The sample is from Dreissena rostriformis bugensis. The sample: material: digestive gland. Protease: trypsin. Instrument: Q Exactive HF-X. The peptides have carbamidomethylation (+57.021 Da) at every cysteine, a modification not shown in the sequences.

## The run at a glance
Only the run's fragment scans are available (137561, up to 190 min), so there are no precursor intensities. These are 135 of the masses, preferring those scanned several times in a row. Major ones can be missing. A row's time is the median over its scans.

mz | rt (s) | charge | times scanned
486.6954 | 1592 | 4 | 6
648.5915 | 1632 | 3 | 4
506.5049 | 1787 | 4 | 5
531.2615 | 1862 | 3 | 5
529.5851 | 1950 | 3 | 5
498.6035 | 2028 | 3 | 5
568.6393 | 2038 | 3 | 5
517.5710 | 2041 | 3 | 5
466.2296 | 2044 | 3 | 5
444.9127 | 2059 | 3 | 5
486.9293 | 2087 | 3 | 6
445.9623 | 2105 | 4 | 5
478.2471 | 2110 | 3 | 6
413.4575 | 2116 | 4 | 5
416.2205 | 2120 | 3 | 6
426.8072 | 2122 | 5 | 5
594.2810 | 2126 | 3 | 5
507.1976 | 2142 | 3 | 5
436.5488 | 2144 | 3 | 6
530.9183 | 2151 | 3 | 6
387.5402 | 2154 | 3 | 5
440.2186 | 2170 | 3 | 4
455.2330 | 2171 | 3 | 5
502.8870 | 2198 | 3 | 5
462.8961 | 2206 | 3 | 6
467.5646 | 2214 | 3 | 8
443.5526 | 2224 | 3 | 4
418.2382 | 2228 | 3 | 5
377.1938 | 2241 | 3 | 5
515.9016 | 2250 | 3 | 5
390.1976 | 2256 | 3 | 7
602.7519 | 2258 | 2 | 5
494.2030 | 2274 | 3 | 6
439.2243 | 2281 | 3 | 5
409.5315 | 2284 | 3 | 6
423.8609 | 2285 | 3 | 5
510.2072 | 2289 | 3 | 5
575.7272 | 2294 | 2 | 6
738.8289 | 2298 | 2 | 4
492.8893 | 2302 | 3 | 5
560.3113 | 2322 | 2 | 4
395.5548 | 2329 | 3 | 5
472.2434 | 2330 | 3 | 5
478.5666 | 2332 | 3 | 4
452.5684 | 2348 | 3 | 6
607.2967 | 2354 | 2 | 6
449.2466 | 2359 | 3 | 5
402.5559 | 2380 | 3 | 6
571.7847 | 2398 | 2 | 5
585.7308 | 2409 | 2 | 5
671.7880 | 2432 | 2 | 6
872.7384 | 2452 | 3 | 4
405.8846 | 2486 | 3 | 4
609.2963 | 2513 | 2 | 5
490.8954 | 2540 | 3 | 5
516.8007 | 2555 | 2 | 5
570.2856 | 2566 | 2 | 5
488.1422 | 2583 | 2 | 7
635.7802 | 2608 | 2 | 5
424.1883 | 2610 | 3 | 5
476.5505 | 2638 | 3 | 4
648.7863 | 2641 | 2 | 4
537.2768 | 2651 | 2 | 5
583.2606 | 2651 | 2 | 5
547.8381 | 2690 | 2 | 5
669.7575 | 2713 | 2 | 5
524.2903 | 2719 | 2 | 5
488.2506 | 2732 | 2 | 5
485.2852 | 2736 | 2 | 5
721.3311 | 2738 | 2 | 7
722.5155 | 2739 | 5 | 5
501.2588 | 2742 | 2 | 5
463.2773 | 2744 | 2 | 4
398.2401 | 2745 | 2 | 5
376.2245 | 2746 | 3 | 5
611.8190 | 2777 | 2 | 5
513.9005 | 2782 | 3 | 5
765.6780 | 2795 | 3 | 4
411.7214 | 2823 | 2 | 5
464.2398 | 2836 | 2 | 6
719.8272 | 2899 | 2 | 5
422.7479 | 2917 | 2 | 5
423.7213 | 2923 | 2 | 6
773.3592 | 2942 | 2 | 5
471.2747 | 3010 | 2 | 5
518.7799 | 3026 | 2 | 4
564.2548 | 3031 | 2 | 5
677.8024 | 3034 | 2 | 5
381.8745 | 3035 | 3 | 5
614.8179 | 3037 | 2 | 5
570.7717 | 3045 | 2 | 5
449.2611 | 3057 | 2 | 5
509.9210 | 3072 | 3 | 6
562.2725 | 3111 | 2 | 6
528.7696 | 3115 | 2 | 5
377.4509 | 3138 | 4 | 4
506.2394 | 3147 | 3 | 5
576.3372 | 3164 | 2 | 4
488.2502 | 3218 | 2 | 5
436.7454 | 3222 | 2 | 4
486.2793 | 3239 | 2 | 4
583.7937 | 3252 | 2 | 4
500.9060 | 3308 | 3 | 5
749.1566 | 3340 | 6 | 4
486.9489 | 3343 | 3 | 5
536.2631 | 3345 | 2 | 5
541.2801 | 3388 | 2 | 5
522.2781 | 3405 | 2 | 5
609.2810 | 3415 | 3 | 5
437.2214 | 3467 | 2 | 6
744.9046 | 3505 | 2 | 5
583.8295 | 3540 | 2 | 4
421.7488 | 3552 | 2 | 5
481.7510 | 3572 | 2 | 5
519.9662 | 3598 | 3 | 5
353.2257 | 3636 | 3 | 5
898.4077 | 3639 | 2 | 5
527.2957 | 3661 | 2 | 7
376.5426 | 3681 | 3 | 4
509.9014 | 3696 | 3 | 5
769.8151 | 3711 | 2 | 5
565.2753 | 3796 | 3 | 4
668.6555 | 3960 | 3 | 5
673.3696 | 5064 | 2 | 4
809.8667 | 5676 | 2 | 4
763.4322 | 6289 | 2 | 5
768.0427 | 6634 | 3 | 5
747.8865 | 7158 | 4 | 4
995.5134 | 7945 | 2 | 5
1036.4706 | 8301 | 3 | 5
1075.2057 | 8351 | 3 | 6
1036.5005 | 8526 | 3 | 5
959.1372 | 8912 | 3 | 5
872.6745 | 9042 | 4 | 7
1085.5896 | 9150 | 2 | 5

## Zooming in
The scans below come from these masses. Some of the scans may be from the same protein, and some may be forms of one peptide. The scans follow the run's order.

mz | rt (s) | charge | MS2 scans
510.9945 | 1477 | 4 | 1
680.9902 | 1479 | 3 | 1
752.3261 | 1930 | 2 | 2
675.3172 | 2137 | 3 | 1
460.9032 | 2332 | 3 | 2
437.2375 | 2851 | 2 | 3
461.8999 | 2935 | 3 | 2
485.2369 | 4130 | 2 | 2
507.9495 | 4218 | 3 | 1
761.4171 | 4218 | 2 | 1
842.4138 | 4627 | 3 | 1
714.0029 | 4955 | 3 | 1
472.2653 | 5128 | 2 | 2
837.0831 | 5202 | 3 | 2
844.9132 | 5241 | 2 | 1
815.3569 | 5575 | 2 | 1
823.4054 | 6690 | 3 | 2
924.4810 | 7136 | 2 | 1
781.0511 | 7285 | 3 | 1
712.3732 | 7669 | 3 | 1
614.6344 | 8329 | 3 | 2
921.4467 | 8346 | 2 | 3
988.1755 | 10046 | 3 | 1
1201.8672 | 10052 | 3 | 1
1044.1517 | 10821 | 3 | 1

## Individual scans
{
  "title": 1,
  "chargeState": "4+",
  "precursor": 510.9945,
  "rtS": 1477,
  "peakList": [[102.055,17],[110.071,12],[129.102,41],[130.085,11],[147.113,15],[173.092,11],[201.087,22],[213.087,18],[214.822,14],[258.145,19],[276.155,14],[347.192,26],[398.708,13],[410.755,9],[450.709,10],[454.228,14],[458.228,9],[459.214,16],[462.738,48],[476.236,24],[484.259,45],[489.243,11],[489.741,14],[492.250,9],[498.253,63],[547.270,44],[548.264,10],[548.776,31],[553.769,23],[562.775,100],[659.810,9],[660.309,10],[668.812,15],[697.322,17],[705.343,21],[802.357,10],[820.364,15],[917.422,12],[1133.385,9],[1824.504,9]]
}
Suggested sequence: QRPREEQAEPDGTAEAEK - firm, 99%
Source protein: Myosin heavy chain (DPMN_036159, A0A9D4MD52, Dreissena polymorpha)
Ions assigned: 102.055 -> imm. E, 129.102 -> y1-H2O, 130.085 -> y1-NH3, 147.113 -> y1, 173.092 -> internal TA, 201.087 -> internal AE, 213.087 -> internal PD, 258.145 -> y2-H2O, 276.155 -> y2, 347.192 -> y3, 398.708 -> b6++, 450.709 -> y9-NH3++, 454.228 -> b7-NH3++, 458.228 -> y4-H2O, 459.214 -> y9++, 462.738 -> b7++, 476.236 -> y4, 489.243 -> b8-H2O++, 489.741 -> b8-NH3++, 498.253 -> b8++, 547.270 -> y5, 553.769 -> b9-H2O++, 562.775 -> b9++, 659.810 -> b11-H2O++, 660.309 -> b11-NH3++, 668.812 -> b11++, 697.322 -> b12++, 705.343 -> y7, 802.357 -> y8-H2O, 820.364 -> y8, 917.422 -> y9

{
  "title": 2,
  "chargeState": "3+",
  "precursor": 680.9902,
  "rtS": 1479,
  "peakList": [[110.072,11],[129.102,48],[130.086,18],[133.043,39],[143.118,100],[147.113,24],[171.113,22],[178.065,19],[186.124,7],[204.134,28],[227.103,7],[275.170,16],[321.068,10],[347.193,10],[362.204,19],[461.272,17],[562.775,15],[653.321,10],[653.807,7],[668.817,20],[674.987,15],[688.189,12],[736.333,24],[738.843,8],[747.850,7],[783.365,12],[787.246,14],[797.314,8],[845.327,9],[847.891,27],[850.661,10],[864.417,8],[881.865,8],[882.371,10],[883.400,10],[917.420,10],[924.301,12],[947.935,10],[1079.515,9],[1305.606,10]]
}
Same neutral mass as scan 1, at another charge and at about the same time. Shared peaks include that scan's b9++, b11++, y1, y3 and y9.
Suggested sequence: QRPREEQAEPDGTAEAEK - good, 90%
Source protein: Myosin heavy chain (DPMN_036159, A0A9D4MD52, Dreissena polymorpha)
Ions assigned: 129.102 -> y1-H2O, 130.086 -> y1-NH3, 147.113 -> y1, 347.193 -> y3, 562.775 -> b9++, 668.817 -> b11++, 674.987 -> precursor-H2O+++, 738.843 -> b13-H2O++, 747.850 -> b13++, 783.365 -> b14++, 847.891 -> b15++, 883.400 -> b16++, 917.420 -> y9, 947.935 -> b17++
Looks chimeric with: AVCCDDHVHCCPENTKCDVSAGK/4 at m/z 680.52, with 171.113 -> b2, 204.134 -> y2, 275.170 -> y3, 362.204 -> y4, 461.272 -> y5, 736.333 -> y7, 1079.515 -> y10, 1305.606 -> y12

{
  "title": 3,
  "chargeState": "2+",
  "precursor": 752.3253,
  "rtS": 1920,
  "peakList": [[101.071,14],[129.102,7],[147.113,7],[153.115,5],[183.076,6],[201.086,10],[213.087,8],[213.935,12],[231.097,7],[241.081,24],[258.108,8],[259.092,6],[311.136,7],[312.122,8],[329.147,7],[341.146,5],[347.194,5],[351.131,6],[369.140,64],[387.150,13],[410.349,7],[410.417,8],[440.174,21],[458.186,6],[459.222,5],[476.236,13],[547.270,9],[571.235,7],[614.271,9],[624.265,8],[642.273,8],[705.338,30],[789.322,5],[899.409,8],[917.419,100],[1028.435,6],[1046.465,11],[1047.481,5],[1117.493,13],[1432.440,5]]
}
Relative to scan 2, this peptide measures about 537.31 Da lighter. Shared peaks include scan 2's y1, y3 and y9.
Suggested sequence: EEQAEPDGTAEAEK - firm, 99%
Source protein: Myosin heavy chain (DPMN_036159, A0A9D4MD52, Dreissena polymorpha)
Ions assigned: 101.071 -> imm. Q, 129.102 -> y1-H2O, 147.113 -> y1, 183.076 -> internal AE-H2O, 201.086 -> internal AE, 213.087 -> internal PD, 231.097 -> a2, 241.081 -> b2-H2O, 258.108 -> internal EQ, 259.092 -> b2, 311.136 -> internal EQA-H2O, 329.147 -> internal EQA, 347.194 -> y3, 369.140 -> b3-H2O, 387.150 -> b3, 440.174 -> b4-H2O, 458.186 -> b4, 459.222 -> y9++, 476.236 -> y4, 547.270 -> y5, 571.235 -> internal PDGTAE, 614.271 -> y12-H2O++, 705.338 -> y7, 899.409 -> y9-H2O, 917.419 -> y9, 1028.435 -> b10, 1046.465 -> y10, 1117.493 -> y11

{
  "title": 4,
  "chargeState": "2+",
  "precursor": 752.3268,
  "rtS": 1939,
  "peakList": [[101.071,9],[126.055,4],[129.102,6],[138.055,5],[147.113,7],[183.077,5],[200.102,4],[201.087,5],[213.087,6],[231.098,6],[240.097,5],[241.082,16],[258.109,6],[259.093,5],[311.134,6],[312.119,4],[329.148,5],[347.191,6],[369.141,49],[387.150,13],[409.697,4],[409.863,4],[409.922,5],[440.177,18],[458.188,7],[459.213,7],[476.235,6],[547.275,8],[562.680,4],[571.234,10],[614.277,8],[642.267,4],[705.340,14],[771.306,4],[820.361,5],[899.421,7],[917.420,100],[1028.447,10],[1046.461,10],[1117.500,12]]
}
The same precursor as scan 3 and at about the same time. Recurring here: that scan's y3, y4, y5, y7, y9, y9++, y10 and y11.
Suggested sequence: EEQAEPDGTAEAEK - firm, 99%
Source protein: Myosin heavy chain (DPMN_036159, A0A9D4MD52, Dreissena polymorpha)
Ions assigned: 101.071 -> imm. Q, 129.102 -> y1-H2O, 147.113 -> y1, 183.077 -> internal AE-H2O, 200.102 -> internal QA, 201.087 -> internal AE, 213.087 -> internal PD, 231.098 -> a2, 240.097 -> internal EQ-H2O, 241.082 -> b2-H2O, 258.109 -> internal EQ, 259.093 -> b2, 347.191 -> y3, 369.141 -> b3-H2O, 387.150 -> b3, 440.177 -> b4-H2O, 458.188 -> b4, 459.213 -> y9++, 476.235 -> y4, 547.275 -> y5, 571.234 -> internal PDGTAE, 614.277 -> y12-H2O++, 705.340 -> y7, 820.361 -> y8, 917.420 -> y9, 1028.447 -> y10-H2O, 1046.461 -> y10, 1117.500 -> y11

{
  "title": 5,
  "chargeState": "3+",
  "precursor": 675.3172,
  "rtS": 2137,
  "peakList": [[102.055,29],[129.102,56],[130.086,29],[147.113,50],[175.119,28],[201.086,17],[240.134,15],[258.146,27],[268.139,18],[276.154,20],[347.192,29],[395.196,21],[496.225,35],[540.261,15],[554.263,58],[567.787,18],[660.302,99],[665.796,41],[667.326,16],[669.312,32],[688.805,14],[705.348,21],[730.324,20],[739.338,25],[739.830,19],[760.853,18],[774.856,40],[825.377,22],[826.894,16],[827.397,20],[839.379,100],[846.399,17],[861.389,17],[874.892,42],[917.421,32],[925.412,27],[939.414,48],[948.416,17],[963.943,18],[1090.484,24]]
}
Compared with scan 2, the neutral mass is about 17.02 Da lighter. The peaks in common include that scan's y1, y3 and y9. Shifted by that mass, divided by the ion's charge: that scan's b9++ to 554.263, b11++ to 660.302, b13++ to 739.338, b14++ to 774.856, b15++ to 839.379.
Suggested sequence: [Gln->pyro-Glu]-QRPREEQAEPDGTAEAEK - firm, 99%
Source protein: Myosin heavy chain (DPMN_036159, A0A9D4MD52, Dreissena polymorpha)
Ions assigned: 102.055 -> imm. E, 129.102 -> y1-H2O, 130.086 -> y1-NH3, 147.113 -> y1, 201.086 -> internal AE, 258.146 -> y2-H2O, 268.139 -> b2, 276.154 -> y2, 347.192 -> y3, 554.263 -> b9++, 660.302 -> b11++, 669.312 -> precursor-H2O+++, 688.805 -> b12++, 705.348 -> y7, 730.324 -> b13-H2O++, 739.338 -> b13++, 774.856 -> b14++, 839.379 -> b15++, 874.892 -> b16++, 917.421 -> y9, 939.414 -> b17++, 1090.484 -> b9-NH3

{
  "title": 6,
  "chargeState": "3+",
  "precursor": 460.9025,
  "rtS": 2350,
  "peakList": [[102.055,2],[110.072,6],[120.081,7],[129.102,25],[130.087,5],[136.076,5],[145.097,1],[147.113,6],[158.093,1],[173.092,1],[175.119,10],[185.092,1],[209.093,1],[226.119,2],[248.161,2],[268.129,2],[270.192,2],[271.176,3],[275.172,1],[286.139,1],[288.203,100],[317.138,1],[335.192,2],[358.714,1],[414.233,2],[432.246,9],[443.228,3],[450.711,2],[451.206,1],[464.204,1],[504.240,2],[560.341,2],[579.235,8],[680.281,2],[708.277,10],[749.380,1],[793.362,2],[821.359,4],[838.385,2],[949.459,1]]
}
Suggested sequence: RCFDELKPSTK - firm, 99%
Source protein: mRNA export factor (DPMN_056770, A0A9D4CSB4, Dreissena polymorpha)
Ions assigned: 102.055 -> imm. E, 120.081 -> imm. F, 129.102 -> y1-H2O, 130.087 -> y1-NH3, 147.113 -> y1, 248.161 -> y2, 268.129 -> internal PST-H2O, 286.139 -> internal PST, 317.138 -> b2, 335.192 -> y3, 414.233 -> y4-H2O, 432.246 -> y4, 464.204 -> b3, 560.341 -> y5, 579.235 -> b4, 680.281 -> a5, 708.277 -> b5, 793.362 -> a6, 821.359 -> b6, 949.459 -> b7

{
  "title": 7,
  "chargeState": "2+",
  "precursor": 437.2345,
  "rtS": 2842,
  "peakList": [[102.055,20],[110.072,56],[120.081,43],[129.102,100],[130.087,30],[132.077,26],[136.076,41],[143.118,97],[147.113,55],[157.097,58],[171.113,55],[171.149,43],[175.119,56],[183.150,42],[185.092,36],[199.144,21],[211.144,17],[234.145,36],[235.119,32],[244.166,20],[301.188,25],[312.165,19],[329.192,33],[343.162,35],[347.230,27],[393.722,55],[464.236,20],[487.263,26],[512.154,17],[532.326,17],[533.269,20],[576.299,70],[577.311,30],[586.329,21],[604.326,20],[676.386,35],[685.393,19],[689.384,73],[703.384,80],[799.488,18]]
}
Suggested sequence: SPINDLSK - good, 90%
Source protein: RRM domain-containing protein (DPMN_023041, A0A9D4LK01, Dreissena polymorpha)
Ions assigned: 129.102 -> y1-H2O, 130.087 -> y1-NH3, 147.113 -> y1, 157.097 -> a2, 185.092 -> b2, 234.145 -> y2, 343.162 -> internal IND, 347.230 -> y3, 393.722 -> y7++, 576.299 -> y5, 689.384 -> y6

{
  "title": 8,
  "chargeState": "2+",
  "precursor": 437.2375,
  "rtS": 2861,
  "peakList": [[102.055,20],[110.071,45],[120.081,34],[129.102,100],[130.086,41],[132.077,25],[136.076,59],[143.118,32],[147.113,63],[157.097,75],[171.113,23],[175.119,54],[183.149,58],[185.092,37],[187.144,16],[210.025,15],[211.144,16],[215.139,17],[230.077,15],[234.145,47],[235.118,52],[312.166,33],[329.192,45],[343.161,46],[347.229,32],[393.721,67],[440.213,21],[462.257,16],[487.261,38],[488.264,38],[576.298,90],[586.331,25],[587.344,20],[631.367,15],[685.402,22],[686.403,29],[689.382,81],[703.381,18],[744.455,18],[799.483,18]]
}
The same precursor as scan 7 and at about the same time. The peaks in common include scan 7's b2, y1, y2, y3, y5, y6 and y7++.
Suggested sequence: SPINDLSK - firm, 99%
Source protein: RRM domain-containing protein (DPMN_023041, A0A9D4LK01, Dreissena polymorpha)
Ions assigned: 129.102 -> y1-H2O, 130.086 -> y1-NH3, 147.113 -> y1, 157.097 -> a2, 185.092 -> b2, 234.145 -> y2, 343.161 -> internal IND, 347.229 -> y3, 393.721 -> y7++, 440.213 -> internal PIND, 462.257 -> y4, 576.298 -> y5, 689.382 -> y6

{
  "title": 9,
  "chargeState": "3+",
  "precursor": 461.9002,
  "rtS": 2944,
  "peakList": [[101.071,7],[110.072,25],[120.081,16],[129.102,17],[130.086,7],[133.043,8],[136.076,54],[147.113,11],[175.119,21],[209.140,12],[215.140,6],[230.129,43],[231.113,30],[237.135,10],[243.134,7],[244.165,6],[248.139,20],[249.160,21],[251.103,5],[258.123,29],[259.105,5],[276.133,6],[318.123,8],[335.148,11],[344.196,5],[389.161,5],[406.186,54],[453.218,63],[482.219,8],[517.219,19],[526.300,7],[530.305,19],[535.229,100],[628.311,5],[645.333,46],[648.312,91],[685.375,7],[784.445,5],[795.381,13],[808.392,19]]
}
Suggested sequence: CAIHYVNPANPK - good, 90%
Source protein: mRNA export factor (DPMN_056770, A0A9D4CSB4, Dreissena polymorpha)
Ions assigned: 110.072 -> imm. H, 129.102 -> y1-H2O, 130.086 -> y1-NH3, 133.043 -> a1, 136.076 -> imm. Y, 147.113 -> y1, 244.165 -> y2, 482.219 -> b4, 526.300 -> y5
Looks chimeric with: QFIEACR/2 at m/z 462.22, with 175.119 -> y1, 276.133 -> b2, 335.148 -> y2, 406.186 -> y3, 535.229 -> y4, 648.312 -> y5, 795.381 -> y6

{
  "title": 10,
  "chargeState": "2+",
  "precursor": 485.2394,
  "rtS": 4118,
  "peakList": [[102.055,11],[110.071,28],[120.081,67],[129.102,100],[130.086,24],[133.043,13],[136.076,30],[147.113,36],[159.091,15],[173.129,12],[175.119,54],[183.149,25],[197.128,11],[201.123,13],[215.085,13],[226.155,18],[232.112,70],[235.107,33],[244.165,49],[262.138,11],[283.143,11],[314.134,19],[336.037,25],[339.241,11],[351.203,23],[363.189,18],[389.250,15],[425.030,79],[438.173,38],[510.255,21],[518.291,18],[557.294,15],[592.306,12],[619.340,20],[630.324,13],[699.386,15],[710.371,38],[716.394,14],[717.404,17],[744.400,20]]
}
Suggested sequence: CVSIFTDK - firm, 99%
Source protein: mRNA export factor (DPMN_056770, A0A9D4CSB4, Dreissena polymorpha)
Ions assigned: 120.081 -> imm. F, 129.102 -> y1-H2O, 130.086 -> y1-NH3, 133.043 -> a1, 147.113 -> y1, 232.112 -> a2, 262.138 -> y2, 363.189 -> y3, 510.255 -> y4, 710.371 -> y6
Looks chimeric with: EGPIKPLPTEITR/3 at m/z 484.28, with 175.119 -> y1, 389.250 -> y3, 518.291 -> y4, 619.340 -> y5, 716.394 -> y6

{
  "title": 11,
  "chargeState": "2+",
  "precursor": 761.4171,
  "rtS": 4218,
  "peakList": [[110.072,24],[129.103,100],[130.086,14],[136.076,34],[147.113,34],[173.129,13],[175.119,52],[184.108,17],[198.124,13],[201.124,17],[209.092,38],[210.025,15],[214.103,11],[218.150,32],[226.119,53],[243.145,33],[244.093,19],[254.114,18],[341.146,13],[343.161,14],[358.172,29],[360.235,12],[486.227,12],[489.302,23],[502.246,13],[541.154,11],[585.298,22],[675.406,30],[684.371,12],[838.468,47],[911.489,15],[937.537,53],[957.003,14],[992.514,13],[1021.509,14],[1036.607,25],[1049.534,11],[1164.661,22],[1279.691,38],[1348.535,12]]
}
Suggested sequence: NKDQVVYSVSALAK - firm, 99%
Source protein: Myosin heavy chain (DPMN_036159, A0A9D4MD52, Dreissena polymorpha)
Ions assigned: 129.103 -> y1-H2O, 130.086 -> y1-NH3, 136.076 -> imm. Y, 147.113 -> y1, 201.124 -> y2-NH3, 218.150 -> y2, 226.119 -> b2-NH3, 243.145 -> b2, 244.093 -> internal DQ, 341.146 -> b3-NH3, 343.161 -> internal DQV, 358.172 -> b3, 486.227 -> b4, 489.302 -> y5, 585.298 -> b5, 675.406 -> y7, 684.371 -> b6, 838.468 -> y8, 937.537 -> y9, 1036.607 -> y10, 1164.661 -> y11, 1279.691 -> y12

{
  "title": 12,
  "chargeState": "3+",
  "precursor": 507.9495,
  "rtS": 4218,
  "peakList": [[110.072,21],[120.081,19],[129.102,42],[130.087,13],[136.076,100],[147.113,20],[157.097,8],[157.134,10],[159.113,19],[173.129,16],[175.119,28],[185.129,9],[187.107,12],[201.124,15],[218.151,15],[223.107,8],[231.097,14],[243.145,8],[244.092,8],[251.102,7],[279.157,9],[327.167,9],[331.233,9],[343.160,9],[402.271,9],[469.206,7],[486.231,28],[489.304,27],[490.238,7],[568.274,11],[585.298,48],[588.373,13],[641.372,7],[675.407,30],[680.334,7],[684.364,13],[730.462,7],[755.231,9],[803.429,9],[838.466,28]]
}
Same neutral mass as scan 11, in a different charge state and at about the same time. Recurring here: scan 11's b4, b5, b6, y1, y2, y5, y7 and y8.
Suggested sequence: NKDQVVYSVSALAK - firm, 99%
Source protein: Myosin heavy chain (DPMN_036159, A0A9D4MD52, Dreissena polymorpha)
Ions assigned: 129.102 -> y1-H2O, 130.087 -> y1-NH3, 136.076 -> imm. Y, 147.113 -> y1, 157.134 -> internal AL-CO, 159.113 -> internal SV-CO, 185.129 -> internal AL, 187.107 -> internal SV, 201.124 -> y2-NH3, 218.151 -> y2, 223.107 -> internal YS-CO, 243.145 -> b2, 244.092 -> internal DQ, 251.102 -> internal YS, 331.233 -> y3, 343.160 -> internal DQV, 402.271 -> y4, 469.206 -> b4-NH3, 486.231 -> b4, 489.304 -> y5, 568.274 -> b5-NH3, 585.298 -> b5, 588.373 -> y6, 675.407 -> y7, 684.364 -> b6, 838.466 -> y8

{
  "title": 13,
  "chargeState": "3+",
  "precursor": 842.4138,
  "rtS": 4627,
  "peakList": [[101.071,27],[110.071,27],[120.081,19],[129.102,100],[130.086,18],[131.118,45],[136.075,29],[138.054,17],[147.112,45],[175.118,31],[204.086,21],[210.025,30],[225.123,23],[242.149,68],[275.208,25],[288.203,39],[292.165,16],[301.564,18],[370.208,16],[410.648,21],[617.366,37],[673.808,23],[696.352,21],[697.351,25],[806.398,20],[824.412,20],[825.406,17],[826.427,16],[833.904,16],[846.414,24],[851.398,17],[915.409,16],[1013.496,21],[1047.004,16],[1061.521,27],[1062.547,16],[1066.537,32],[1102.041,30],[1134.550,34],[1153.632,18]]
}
Suggested sequence: LQQFFNHHM[Oxidation]FILEQEEYKK - good, 90%
Source protein: Myosin heavy chain (DPMN_036159, A0A9D4MD52, Dreissena polymorpha)
Ions assigned: 101.071 -> imm. Q, 110.071 -> imm. H, 120.081 -> imm. F, 129.102 -> y1-H2O, 130.086 -> y1-NH3, 136.075 -> imm. Y, 147.112 -> y1, 225.123 -> b2-NH3, 242.149 -> b2, 275.208 -> y2, 370.208 -> b3, 673.808 -> b10++, 696.352 -> y5, 806.398 -> y6-H2O, 824.412 -> y6, 1066.537 -> y8

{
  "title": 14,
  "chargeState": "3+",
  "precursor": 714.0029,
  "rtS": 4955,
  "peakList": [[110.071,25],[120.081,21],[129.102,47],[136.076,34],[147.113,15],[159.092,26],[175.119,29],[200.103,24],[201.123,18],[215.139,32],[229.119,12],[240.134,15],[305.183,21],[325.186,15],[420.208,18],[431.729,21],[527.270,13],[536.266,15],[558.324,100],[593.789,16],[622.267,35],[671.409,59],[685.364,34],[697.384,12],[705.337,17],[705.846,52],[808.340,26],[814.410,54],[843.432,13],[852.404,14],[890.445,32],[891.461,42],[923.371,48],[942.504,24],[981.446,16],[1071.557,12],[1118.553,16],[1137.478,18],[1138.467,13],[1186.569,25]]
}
Suggested sequence: AQQAHTGPVLDVDWSDDGTK - firm, 99%
Source protein: mRNA export factor (DPMN_056770, A0A9D4CSB4, Dreissena polymorpha)
Ions assigned: 110.071 -> imm. H, 129.102 -> y1-H2O, 147.113 -> y1, 159.092 -> imm. W, 200.103 -> b2, 305.183 -> y3, 420.208 -> y4, 536.266 -> b5, 622.267 -> y6, 808.340 -> y7, 890.445 -> b9, 923.371 -> y8, 1118.553 -> b11, 1137.478 -> y10
Looks chimeric with: ELDEKEYFSLR/2 at m/z 714.85, with 175.119 -> y1, 685.364 -> y5, 814.410 -> y6, 942.504 -> y7, 1186.569 -> y9

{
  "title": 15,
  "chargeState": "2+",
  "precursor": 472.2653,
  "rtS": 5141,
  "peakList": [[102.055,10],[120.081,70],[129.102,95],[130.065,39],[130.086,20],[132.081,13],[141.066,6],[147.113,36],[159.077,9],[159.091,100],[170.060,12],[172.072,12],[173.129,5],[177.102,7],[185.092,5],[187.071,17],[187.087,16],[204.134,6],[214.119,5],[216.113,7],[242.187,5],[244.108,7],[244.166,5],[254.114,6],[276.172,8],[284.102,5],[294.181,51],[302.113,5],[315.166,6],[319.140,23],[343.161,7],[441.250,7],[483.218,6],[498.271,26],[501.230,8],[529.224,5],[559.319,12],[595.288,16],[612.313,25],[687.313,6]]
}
Suggested sequence: [Acetyl]-AASIGNLAGK - good, 90%
Source protein: Ketoreductase domain-containing protein (DPMN_054036, A0A9D4CMH4, Dreissena polymorpha)
Ions assigned: 129.102 -> y1-H2O, 130.086 -> y1-NH3, 147.113 -> y1, 185.092 -> b2, 204.134 -> y2, 254.114 -> b3-H2O, 559.319 -> y6

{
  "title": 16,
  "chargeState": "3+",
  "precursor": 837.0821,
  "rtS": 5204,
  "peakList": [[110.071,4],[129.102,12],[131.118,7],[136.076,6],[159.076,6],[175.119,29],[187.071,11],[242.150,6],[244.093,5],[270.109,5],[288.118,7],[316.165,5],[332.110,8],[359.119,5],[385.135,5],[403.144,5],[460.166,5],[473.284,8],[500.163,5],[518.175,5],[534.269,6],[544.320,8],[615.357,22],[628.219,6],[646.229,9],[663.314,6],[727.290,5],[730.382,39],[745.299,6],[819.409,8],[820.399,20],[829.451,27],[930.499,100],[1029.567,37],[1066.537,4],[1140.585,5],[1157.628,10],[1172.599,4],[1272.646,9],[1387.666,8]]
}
Suggested sequence: LQQFFNHHMFILEQEEYKK - tentative, 60%; or something else - tentative, 40%
Source protein: Myosin heavy chain (DPMN_036159, A0A9D4MD52, Dreissena polymorpha), if the peptide is right
Ions assigned: 110.071 -> imm. H, 129.102 -> y1-H2O, 136.076 -> imm. Y, 242.150 -> b2, 1066.537 -> y8
Looks chimeric with: DATDDQVTVDAANAIR/2 at m/z 837.90, with 175.119 -> y1, 187.071 -> b2, 288.118 -> b3, 403.144 -> b4, 473.284 -> y4, 518.175 -> b5, 544.320 -> y5, 615.357 -> y6, 646.229 -> b6, 730.382 -> y7, 745.299 -> b7, 829.451 -> y8, 930.499 -> y9, 1029.567 -> y10, 1157.628 -> y11

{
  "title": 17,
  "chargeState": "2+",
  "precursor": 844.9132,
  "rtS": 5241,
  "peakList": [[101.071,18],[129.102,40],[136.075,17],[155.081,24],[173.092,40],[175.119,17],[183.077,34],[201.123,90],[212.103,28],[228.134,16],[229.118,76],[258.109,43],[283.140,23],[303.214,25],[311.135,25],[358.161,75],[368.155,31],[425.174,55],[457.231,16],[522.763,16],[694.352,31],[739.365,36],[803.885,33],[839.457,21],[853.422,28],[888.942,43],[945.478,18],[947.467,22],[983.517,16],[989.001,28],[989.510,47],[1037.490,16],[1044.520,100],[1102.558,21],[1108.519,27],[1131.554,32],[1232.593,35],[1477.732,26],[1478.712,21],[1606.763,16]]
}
Suggested sequence: DIEVTSPPDDSVSSLK - good, 90%
Source protein: mRNA export factor (DPMN_056770, A0A9D4CSB4, Dreissena polymorpha)
Ions assigned: 129.102 -> y1-H2O, 201.123 -> a2, 229.118 -> b2, 358.161 -> b3, 457.231 -> b4, 522.763 -> y10++, 947.467 -> y9, 1044.520 -> y10, 1131.554 -> y11, 1232.593 -> y12
Looks chimeric with: EAGAGGLSIAVEGPSKAEVDFEDRK/3 at m/z 844.76, with 258.109 -> b3, 303.214 -> y2, 694.352 -> y5, 1037.490 -> y8, 1477.732 -> y13, 1606.763 -> y14

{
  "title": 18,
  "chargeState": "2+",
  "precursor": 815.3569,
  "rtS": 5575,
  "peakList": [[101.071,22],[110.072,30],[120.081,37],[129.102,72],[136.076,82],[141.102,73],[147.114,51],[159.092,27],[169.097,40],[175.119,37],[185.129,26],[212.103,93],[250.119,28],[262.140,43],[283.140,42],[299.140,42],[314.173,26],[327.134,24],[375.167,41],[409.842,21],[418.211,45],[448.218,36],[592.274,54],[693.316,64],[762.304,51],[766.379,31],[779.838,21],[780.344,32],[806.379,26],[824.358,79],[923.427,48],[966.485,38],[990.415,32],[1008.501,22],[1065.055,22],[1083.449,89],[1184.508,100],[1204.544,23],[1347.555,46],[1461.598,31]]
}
Suggested sequence: APNYTCVMTGSWDK - firm, 99%
Source protein: mRNA export factor (DPMN_056770, A0A9D4CSB4, Dreissena polymorpha)
Ions assigned: 129.102 -> y1-H2O, 136.076 -> imm. Y, 141.102 -> a2, 147.114 -> y1, 159.092 -> imm. W, 169.097 -> b2, 212.103 -> internal PN, 262.140 -> y2, 283.140 -> b3, 375.167 -> internal PNY, 448.218 -> y3, 592.274 -> y5, 693.316 -> y6, 779.838 -> y13++, 780.344 -> y13++ isotope, 824.358 -> y7, 923.427 -> y8, 1083.449 -> y9, 1184.508 -> y10, 1347.555 -> y11, 1461.598 -> y12

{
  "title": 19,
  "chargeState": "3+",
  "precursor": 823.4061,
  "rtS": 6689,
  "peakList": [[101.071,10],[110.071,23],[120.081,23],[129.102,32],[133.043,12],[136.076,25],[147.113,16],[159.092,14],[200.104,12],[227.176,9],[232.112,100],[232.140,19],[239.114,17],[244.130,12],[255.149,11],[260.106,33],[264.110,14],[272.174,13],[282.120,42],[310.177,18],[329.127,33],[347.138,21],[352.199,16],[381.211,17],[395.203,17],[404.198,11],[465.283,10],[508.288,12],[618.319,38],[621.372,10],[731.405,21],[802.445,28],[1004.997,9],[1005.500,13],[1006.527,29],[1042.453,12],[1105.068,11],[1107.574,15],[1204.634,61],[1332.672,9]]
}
Suggested sequence: CVSIFTDKANQPTGFALGSIEGR - good, 90%
Source protein: mRNA export factor (DPMN_056770, A0A9D4CSB4, Dreissena polymorpha)
Ions assigned: 101.071 -> imm. Q, 120.081 -> imm. F, 133.043 -> a1, 232.112 -> a2, 232.140 -> y2, 244.130 -> internal DK, 260.106 -> b2, 329.127 -> b3-H2O, 347.138 -> b3, 618.319 -> y6, 731.405 -> y7, 802.445 -> y8, 1004.997 -> y19++, 1005.500 -> y19++ isotope, 1006.527 -> y10, 1105.068 -> y21++, 1107.574 -> y11, 1204.634 -> y12, 1332.672 -> y13

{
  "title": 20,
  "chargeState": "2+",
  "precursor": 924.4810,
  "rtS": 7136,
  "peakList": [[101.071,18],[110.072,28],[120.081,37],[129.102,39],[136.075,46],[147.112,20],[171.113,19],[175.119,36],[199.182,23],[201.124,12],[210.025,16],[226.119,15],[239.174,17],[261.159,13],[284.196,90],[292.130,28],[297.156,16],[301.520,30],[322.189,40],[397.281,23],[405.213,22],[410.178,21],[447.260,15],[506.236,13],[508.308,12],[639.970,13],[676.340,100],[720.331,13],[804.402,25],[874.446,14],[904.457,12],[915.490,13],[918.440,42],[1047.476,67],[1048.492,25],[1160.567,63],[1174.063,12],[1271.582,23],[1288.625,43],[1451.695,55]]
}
Suggested sequence: GLIIYQLENQPQEFR - firm, 99%
Source protein: mRNA export factor (DPMN_056770, A0A9D4CSB4, Dreissena polymorpha)
Ions assigned: 101.071 -> imm. Q, 120.081 -> imm. F, 136.075 -> imm. Y, 171.113 -> b2, 175.119 -> y1, 226.119 -> internal QP, 284.196 -> b3, 292.130 -> internal YQ, 322.189 -> y2, 397.281 -> b4, 405.213 -> internal IYQ, 676.340 -> y5, 804.402 -> y6, 915.490 -> precursor-H2O++, 918.440 -> y7, 1047.476 -> y8, 1160.567 -> y9, 1288.625 -> y10, 1451.695 -> y11

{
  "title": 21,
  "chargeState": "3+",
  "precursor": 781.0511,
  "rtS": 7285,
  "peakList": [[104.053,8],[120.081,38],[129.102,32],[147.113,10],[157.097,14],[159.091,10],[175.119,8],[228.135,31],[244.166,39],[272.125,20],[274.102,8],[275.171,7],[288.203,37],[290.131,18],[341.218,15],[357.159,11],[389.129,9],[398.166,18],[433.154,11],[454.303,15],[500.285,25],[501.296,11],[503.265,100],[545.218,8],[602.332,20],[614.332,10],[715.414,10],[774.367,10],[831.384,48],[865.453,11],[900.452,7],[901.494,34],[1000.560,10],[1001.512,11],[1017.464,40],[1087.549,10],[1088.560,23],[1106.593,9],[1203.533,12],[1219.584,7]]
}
Suggested sequence: MWDLNSNQFVQIAQHDAPVK - tentative, 60%; or something else - tentative, 40%
Source protein: mRNA export factor (DPMN_056770, A0A9D4CSB4, Dreissena polymorpha), if the peptide is right
Ions assigned: 104.053 -> imm. M, 120.081 -> imm. F, 129.102 -> y1-H2O, 147.113 -> y1, 159.091 -> imm. W, 290.131 -> a2, 433.154 -> b3, 865.453 -> y8, 1106.593 -> y10

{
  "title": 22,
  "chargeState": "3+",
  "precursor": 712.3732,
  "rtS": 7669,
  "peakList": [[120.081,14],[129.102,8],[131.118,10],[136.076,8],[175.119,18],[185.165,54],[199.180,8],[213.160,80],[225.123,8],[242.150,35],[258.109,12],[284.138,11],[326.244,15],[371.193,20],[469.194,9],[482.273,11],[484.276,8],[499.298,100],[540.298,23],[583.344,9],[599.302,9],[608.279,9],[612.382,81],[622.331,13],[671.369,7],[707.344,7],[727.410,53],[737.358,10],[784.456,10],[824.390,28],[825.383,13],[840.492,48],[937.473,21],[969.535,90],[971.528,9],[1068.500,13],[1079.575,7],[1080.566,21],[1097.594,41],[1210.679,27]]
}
Suggested sequence: SKEVQVIPWMLSDSNFVR - good, 90%
Source protein: RRM domain-containing protein (DPMN_023041, A0A9D4LK01, Dreissena polymorpha)
Ions assigned: 120.081 -> imm. F, 175.119 -> y1, 622.331 -> y5, 671.369 -> b6, 737.358 -> y6, 784.456 -> b7, 824.390 -> y7, 937.473 -> y8
Looks chimeric with: VLLQELDIPNLR/2 at m/z 711.92, with 213.160 -> b2, 326.244 -> b3, 499.298 -> y4, 583.344 -> b5, 612.382 -> y5, 727.410 -> y6, 840.492 -> y7, 969.535 -> y8, 1097.594 -> y9, 1210.679 -> y10

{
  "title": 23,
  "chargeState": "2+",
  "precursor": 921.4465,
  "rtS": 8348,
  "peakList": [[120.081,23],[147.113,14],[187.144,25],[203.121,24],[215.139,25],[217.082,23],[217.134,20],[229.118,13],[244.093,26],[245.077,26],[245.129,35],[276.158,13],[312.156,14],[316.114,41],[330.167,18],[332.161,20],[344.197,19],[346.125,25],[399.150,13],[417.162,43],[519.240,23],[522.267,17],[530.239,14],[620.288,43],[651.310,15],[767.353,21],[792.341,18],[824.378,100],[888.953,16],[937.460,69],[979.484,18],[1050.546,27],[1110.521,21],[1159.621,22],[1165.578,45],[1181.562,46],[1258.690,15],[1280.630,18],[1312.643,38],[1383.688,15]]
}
Suggested sequence: ITDEAFDILGFTNEEK - firm, 99%
Source protein: Myosin heavy chain (DPMN_036159, A0A9D4MD52, Dreissena polymorpha)
Ions assigned: 120.081 -> imm. F, 147.113 -> y1, 187.144 -> a2, 215.139 -> b2, 217.082 -> internal TD, 229.118 -> internal DI, 244.093 -> internal NE, 245.077 -> internal DE, 276.158 -> y2, 312.156 -> b3-H2O, 316.114 -> internal DEA, 330.167 -> b3, 346.125 -> internal TDE, 417.162 -> internal TDEA, 519.240 -> y4, 530.239 -> b5, 620.288 -> y5, 767.353 -> y6, 792.341 -> b7, 824.378 -> y7, 937.460 -> y8, 1050.546 -> y9, 1165.578 -> y10, 1312.643 -> y11, 1383.688 -> y12

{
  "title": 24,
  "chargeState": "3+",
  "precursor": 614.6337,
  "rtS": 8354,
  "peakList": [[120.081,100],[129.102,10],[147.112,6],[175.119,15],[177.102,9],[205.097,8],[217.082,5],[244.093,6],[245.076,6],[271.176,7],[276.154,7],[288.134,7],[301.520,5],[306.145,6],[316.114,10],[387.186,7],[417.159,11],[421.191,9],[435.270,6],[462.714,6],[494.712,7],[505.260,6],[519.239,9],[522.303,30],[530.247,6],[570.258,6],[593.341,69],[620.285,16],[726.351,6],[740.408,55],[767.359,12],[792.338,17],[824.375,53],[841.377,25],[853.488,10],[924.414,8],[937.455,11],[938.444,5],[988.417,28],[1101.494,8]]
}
The same neutral mass as scan 23, in a different charge state and at about the same time. The peaks in common include scan 23's b7, y1, y2, y4, y5, y6, y7 and y8.
Suggested sequence: ITDEAFDILGFTNEEK - firm, 99%
Source protein: Myosin heavy chain (DPMN_036159, A0A9D4MD52, Dreissena polymorpha)
Ions assigned: 120.081 -> imm. F, 129.102 -> y1-H2O, 147.112 -> y1, 276.154 -> y2, 288.134 -> internal GFT-H2O, 306.145 -> internal GFT, 316.114 -> internal DEA, 387.186 -> y3-H2O, 417.159 -> internal TDEA, 519.239 -> y4, 530.247 -> b5, 620.285 -> y5, 767.359 -> y6, 792.338 -> b7, 824.375 -> y7, 937.455 -> y8

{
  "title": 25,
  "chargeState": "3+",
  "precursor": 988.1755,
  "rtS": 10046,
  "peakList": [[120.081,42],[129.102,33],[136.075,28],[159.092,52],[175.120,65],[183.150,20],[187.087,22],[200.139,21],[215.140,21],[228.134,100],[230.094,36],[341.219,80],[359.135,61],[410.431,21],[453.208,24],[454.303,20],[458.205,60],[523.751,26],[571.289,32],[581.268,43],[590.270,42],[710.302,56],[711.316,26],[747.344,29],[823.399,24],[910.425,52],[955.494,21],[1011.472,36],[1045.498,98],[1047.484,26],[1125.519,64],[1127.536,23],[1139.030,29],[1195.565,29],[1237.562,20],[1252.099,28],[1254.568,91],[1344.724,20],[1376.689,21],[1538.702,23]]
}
Suggested sequence: LNILVNCAGILELGNIENTSLEQYDR with an M+1 precursor - firm, 98%
Source protein: Ketoreductase domain-containing protein (DPMN_054036, A0A9D4CMH4, Dreissena polymorpha)
Ions assigned: 136.075 -> imm. Y, 175.120 -> y1, 200.139 -> a2, 228.134 -> b2, 341.219 -> b3, 453.208 -> y3, 454.303 -> b4, 581.268 -> y4, 710.302 -> y5, 823.399 -> y6, 910.425 -> y7, 955.494 -> b9, 1011.472 -> y8, 1125.519 -> y9, 1139.030 -> y20-H2O++, 1254.568 -> y10, 1538.702 -> y13

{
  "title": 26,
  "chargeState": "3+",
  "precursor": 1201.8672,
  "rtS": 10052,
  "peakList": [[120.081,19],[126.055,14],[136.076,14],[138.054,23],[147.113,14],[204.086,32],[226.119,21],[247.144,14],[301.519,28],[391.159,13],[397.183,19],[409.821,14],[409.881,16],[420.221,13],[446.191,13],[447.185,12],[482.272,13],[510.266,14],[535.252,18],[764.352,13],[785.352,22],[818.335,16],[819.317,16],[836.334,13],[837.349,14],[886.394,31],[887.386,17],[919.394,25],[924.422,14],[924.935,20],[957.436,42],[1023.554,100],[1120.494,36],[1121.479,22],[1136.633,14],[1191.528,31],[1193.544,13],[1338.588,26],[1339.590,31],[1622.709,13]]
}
Suggested sequence: TSEQFDQPLTACDFNPQGNIFAYATSYDWSK with an M+2 precursor - fair, 75%; or TSEQFDQPLTACDFNPQGN[Deamidated]IFAYATSYDWSK with an M+1 precursor - speculative, 5%; or TSEQFDQPLTACDFN[Deamidated]PQGNIFAYATSYDWSK with an M+1 precursor - speculative, 5%; or something else - speculative, 15%
Deamidation and a 13C precursor both add about 1 Da.
Source protein: mRNA export factor (DPMN_056770, A0A9D4CSB4, Dreissena polymorpha)
Ions assigned (best match): 120.081 -> imm. F, 136.076 -> imm. Y, 147.113 -> y1, 226.119 -> internal QP, 391.159 -> internal QFD, 397.183 -> internal NPQG, 420.221 -> y3, 446.191 -> b4, 510.266 -> internal PQGNI, 535.252 -> y4, 785.352 -> y6, 818.335 -> b7-H2O, 819.317 -> b7-NH3, 836.334 -> b7, 886.394 -> y7, 924.422 -> y16++, 957.436 -> y8, 1120.494 -> y9, 1191.528 -> y10, 1338.588 -> y11, 1339.590 -> y11 isotope, 1622.709 -> b14-H2O

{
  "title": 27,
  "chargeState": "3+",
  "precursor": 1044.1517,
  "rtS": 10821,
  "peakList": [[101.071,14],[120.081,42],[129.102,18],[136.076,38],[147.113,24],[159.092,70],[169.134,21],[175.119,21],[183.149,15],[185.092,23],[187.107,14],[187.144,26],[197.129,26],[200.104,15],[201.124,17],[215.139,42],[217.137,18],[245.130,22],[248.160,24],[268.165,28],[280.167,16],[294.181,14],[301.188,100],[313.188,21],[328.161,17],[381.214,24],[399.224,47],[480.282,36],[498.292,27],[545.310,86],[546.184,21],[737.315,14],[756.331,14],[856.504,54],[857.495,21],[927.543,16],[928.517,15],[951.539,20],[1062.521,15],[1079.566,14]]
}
Suggested sequence: unidentified

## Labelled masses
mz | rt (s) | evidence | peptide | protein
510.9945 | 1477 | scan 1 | QRPREEQAEPDGTAEAEK | Myosin heavy chain (A0A9D4MD52)
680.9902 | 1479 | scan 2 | QRPREEQAEPDGTAEAEK | Myosin heavy chain (A0A9D4MD52)
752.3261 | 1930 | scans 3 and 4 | EEQAEPDGTAEAEK | Myosin heavy chain (A0A9D4MD52)
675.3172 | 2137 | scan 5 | [Gln->pyro-Glu]-QRPREEQAEPDGTAEAEK | Myosin heavy chain (A0A9D4MD52)
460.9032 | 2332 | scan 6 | RCFDELKPSTK | mRNA export factor (A0A9D4CSB4)
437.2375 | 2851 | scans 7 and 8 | SPINDLSK | RRM domain-containing protein (A0A9D4LK01)
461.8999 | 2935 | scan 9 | CAIHYVNPANPK | mRNA export factor (A0A9D4CSB4)
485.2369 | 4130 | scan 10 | CVSIFTDK | mRNA export factor (A0A9D4CSB4)
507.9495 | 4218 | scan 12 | NKDQVVYSVSALAK | Myosin heavy chain (A0A9D4MD52)
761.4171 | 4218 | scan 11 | NKDQVVYSVSALAK | Myosin heavy chain (A0A9D4MD52)
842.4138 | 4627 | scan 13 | LQQFFNHHM[Oxidation]FILEQEEYKK | Myosin heavy chain (A0A9D4MD52)
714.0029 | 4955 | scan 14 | AQQAHTGPVLDVDWSDDGTK | mRNA export factor (A0A9D4CSB4)
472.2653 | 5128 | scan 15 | [Acetyl]-AASIGNLAGK | Ketoreductase domain-containing protein (A0A9D4CMH4)
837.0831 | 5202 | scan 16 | LQQFFNHHMFILEQEEYKK (uncertain) | Myosin heavy chain (A0A9D4MD52), if the peptide is right
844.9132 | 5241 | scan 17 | DIEVTSPPDDSVSSLK | mRNA export factor (A0A9D4CSB4)
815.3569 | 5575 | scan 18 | APNYTCVMTGSWDK | mRNA export factor (A0A9D4CSB4)
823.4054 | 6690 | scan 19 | CVSIFTDKANQPTGFALGSIEGR | mRNA export factor (A0A9D4CSB4)
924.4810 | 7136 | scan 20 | GLIIYQLENQPQEFR | mRNA export factor (A0A9D4CSB4)
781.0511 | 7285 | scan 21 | MWDLNSNQFVQIAQHDAPVK (uncertain) | mRNA export factor (A0A9D4CSB4), if the peptide is right
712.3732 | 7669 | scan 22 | SKEVQVIPWMLSDSNFVR | RRM domain-containing protein (A0A9D4LK01)
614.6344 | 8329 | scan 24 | ITDEAFDILGFTNEEK | Myosin heavy chain (A0A9D4MD52)
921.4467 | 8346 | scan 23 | ITDEAFDILGFTNEEK | Myosin heavy chain (A0A9D4MD52)
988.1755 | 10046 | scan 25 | LNILVNCAGILELGNIENTSLEQYDR with an M+1 precursor | Ketoreductase domain-containing protein (A0A9D4CMH4)
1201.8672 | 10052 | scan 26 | TSEQFDQPLTACDFNPQGNIFAYATSYDWSK with an M+2 precursor (uncertain) | mRNA export factor (A0A9D4CSB4)
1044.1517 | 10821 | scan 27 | unknown | -

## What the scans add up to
- Scans 1, 2, 3, 4, 5, 11, 12, 13, 23 and 24: 5 peptides of Myosin heavy chain (DPMN_036159, A0A9D4MD52, Dreissena polymorpha). These scans cover residues 339-354, 374-391, 424-437 and 493-511 of its 539 residues. Scan 16 may belong here too.
- Scans 6, 9, 10, 14, 17, 18, 19, 20 and 26: 9 peptides of mRNA export factor (DPMN_056770, A0A9D4CSB4, Dreissena polymorpha). These scans cover residues 34-49, 85-104, 142-155, 195-209, 221-255, 312-342 and 360-370 of its 372 residues. Scan 21 may belong here too.
- Scans 7, 8 and 22: 2 peptides of RRM domain-containing protein (DPMN_023041, A0A9D4LK01, Dreissena polymorpha). These scans cover residues 305-312 and 507-524 of its 673 residues.
- Scans 15 and 25: 2 peptides of Ketoreductase domain-containing protein (DPMN_054036, A0A9D4CMH4, Dreissena polymorpha). These scans cover residues 2-11 and 84-109 of its 256 residues.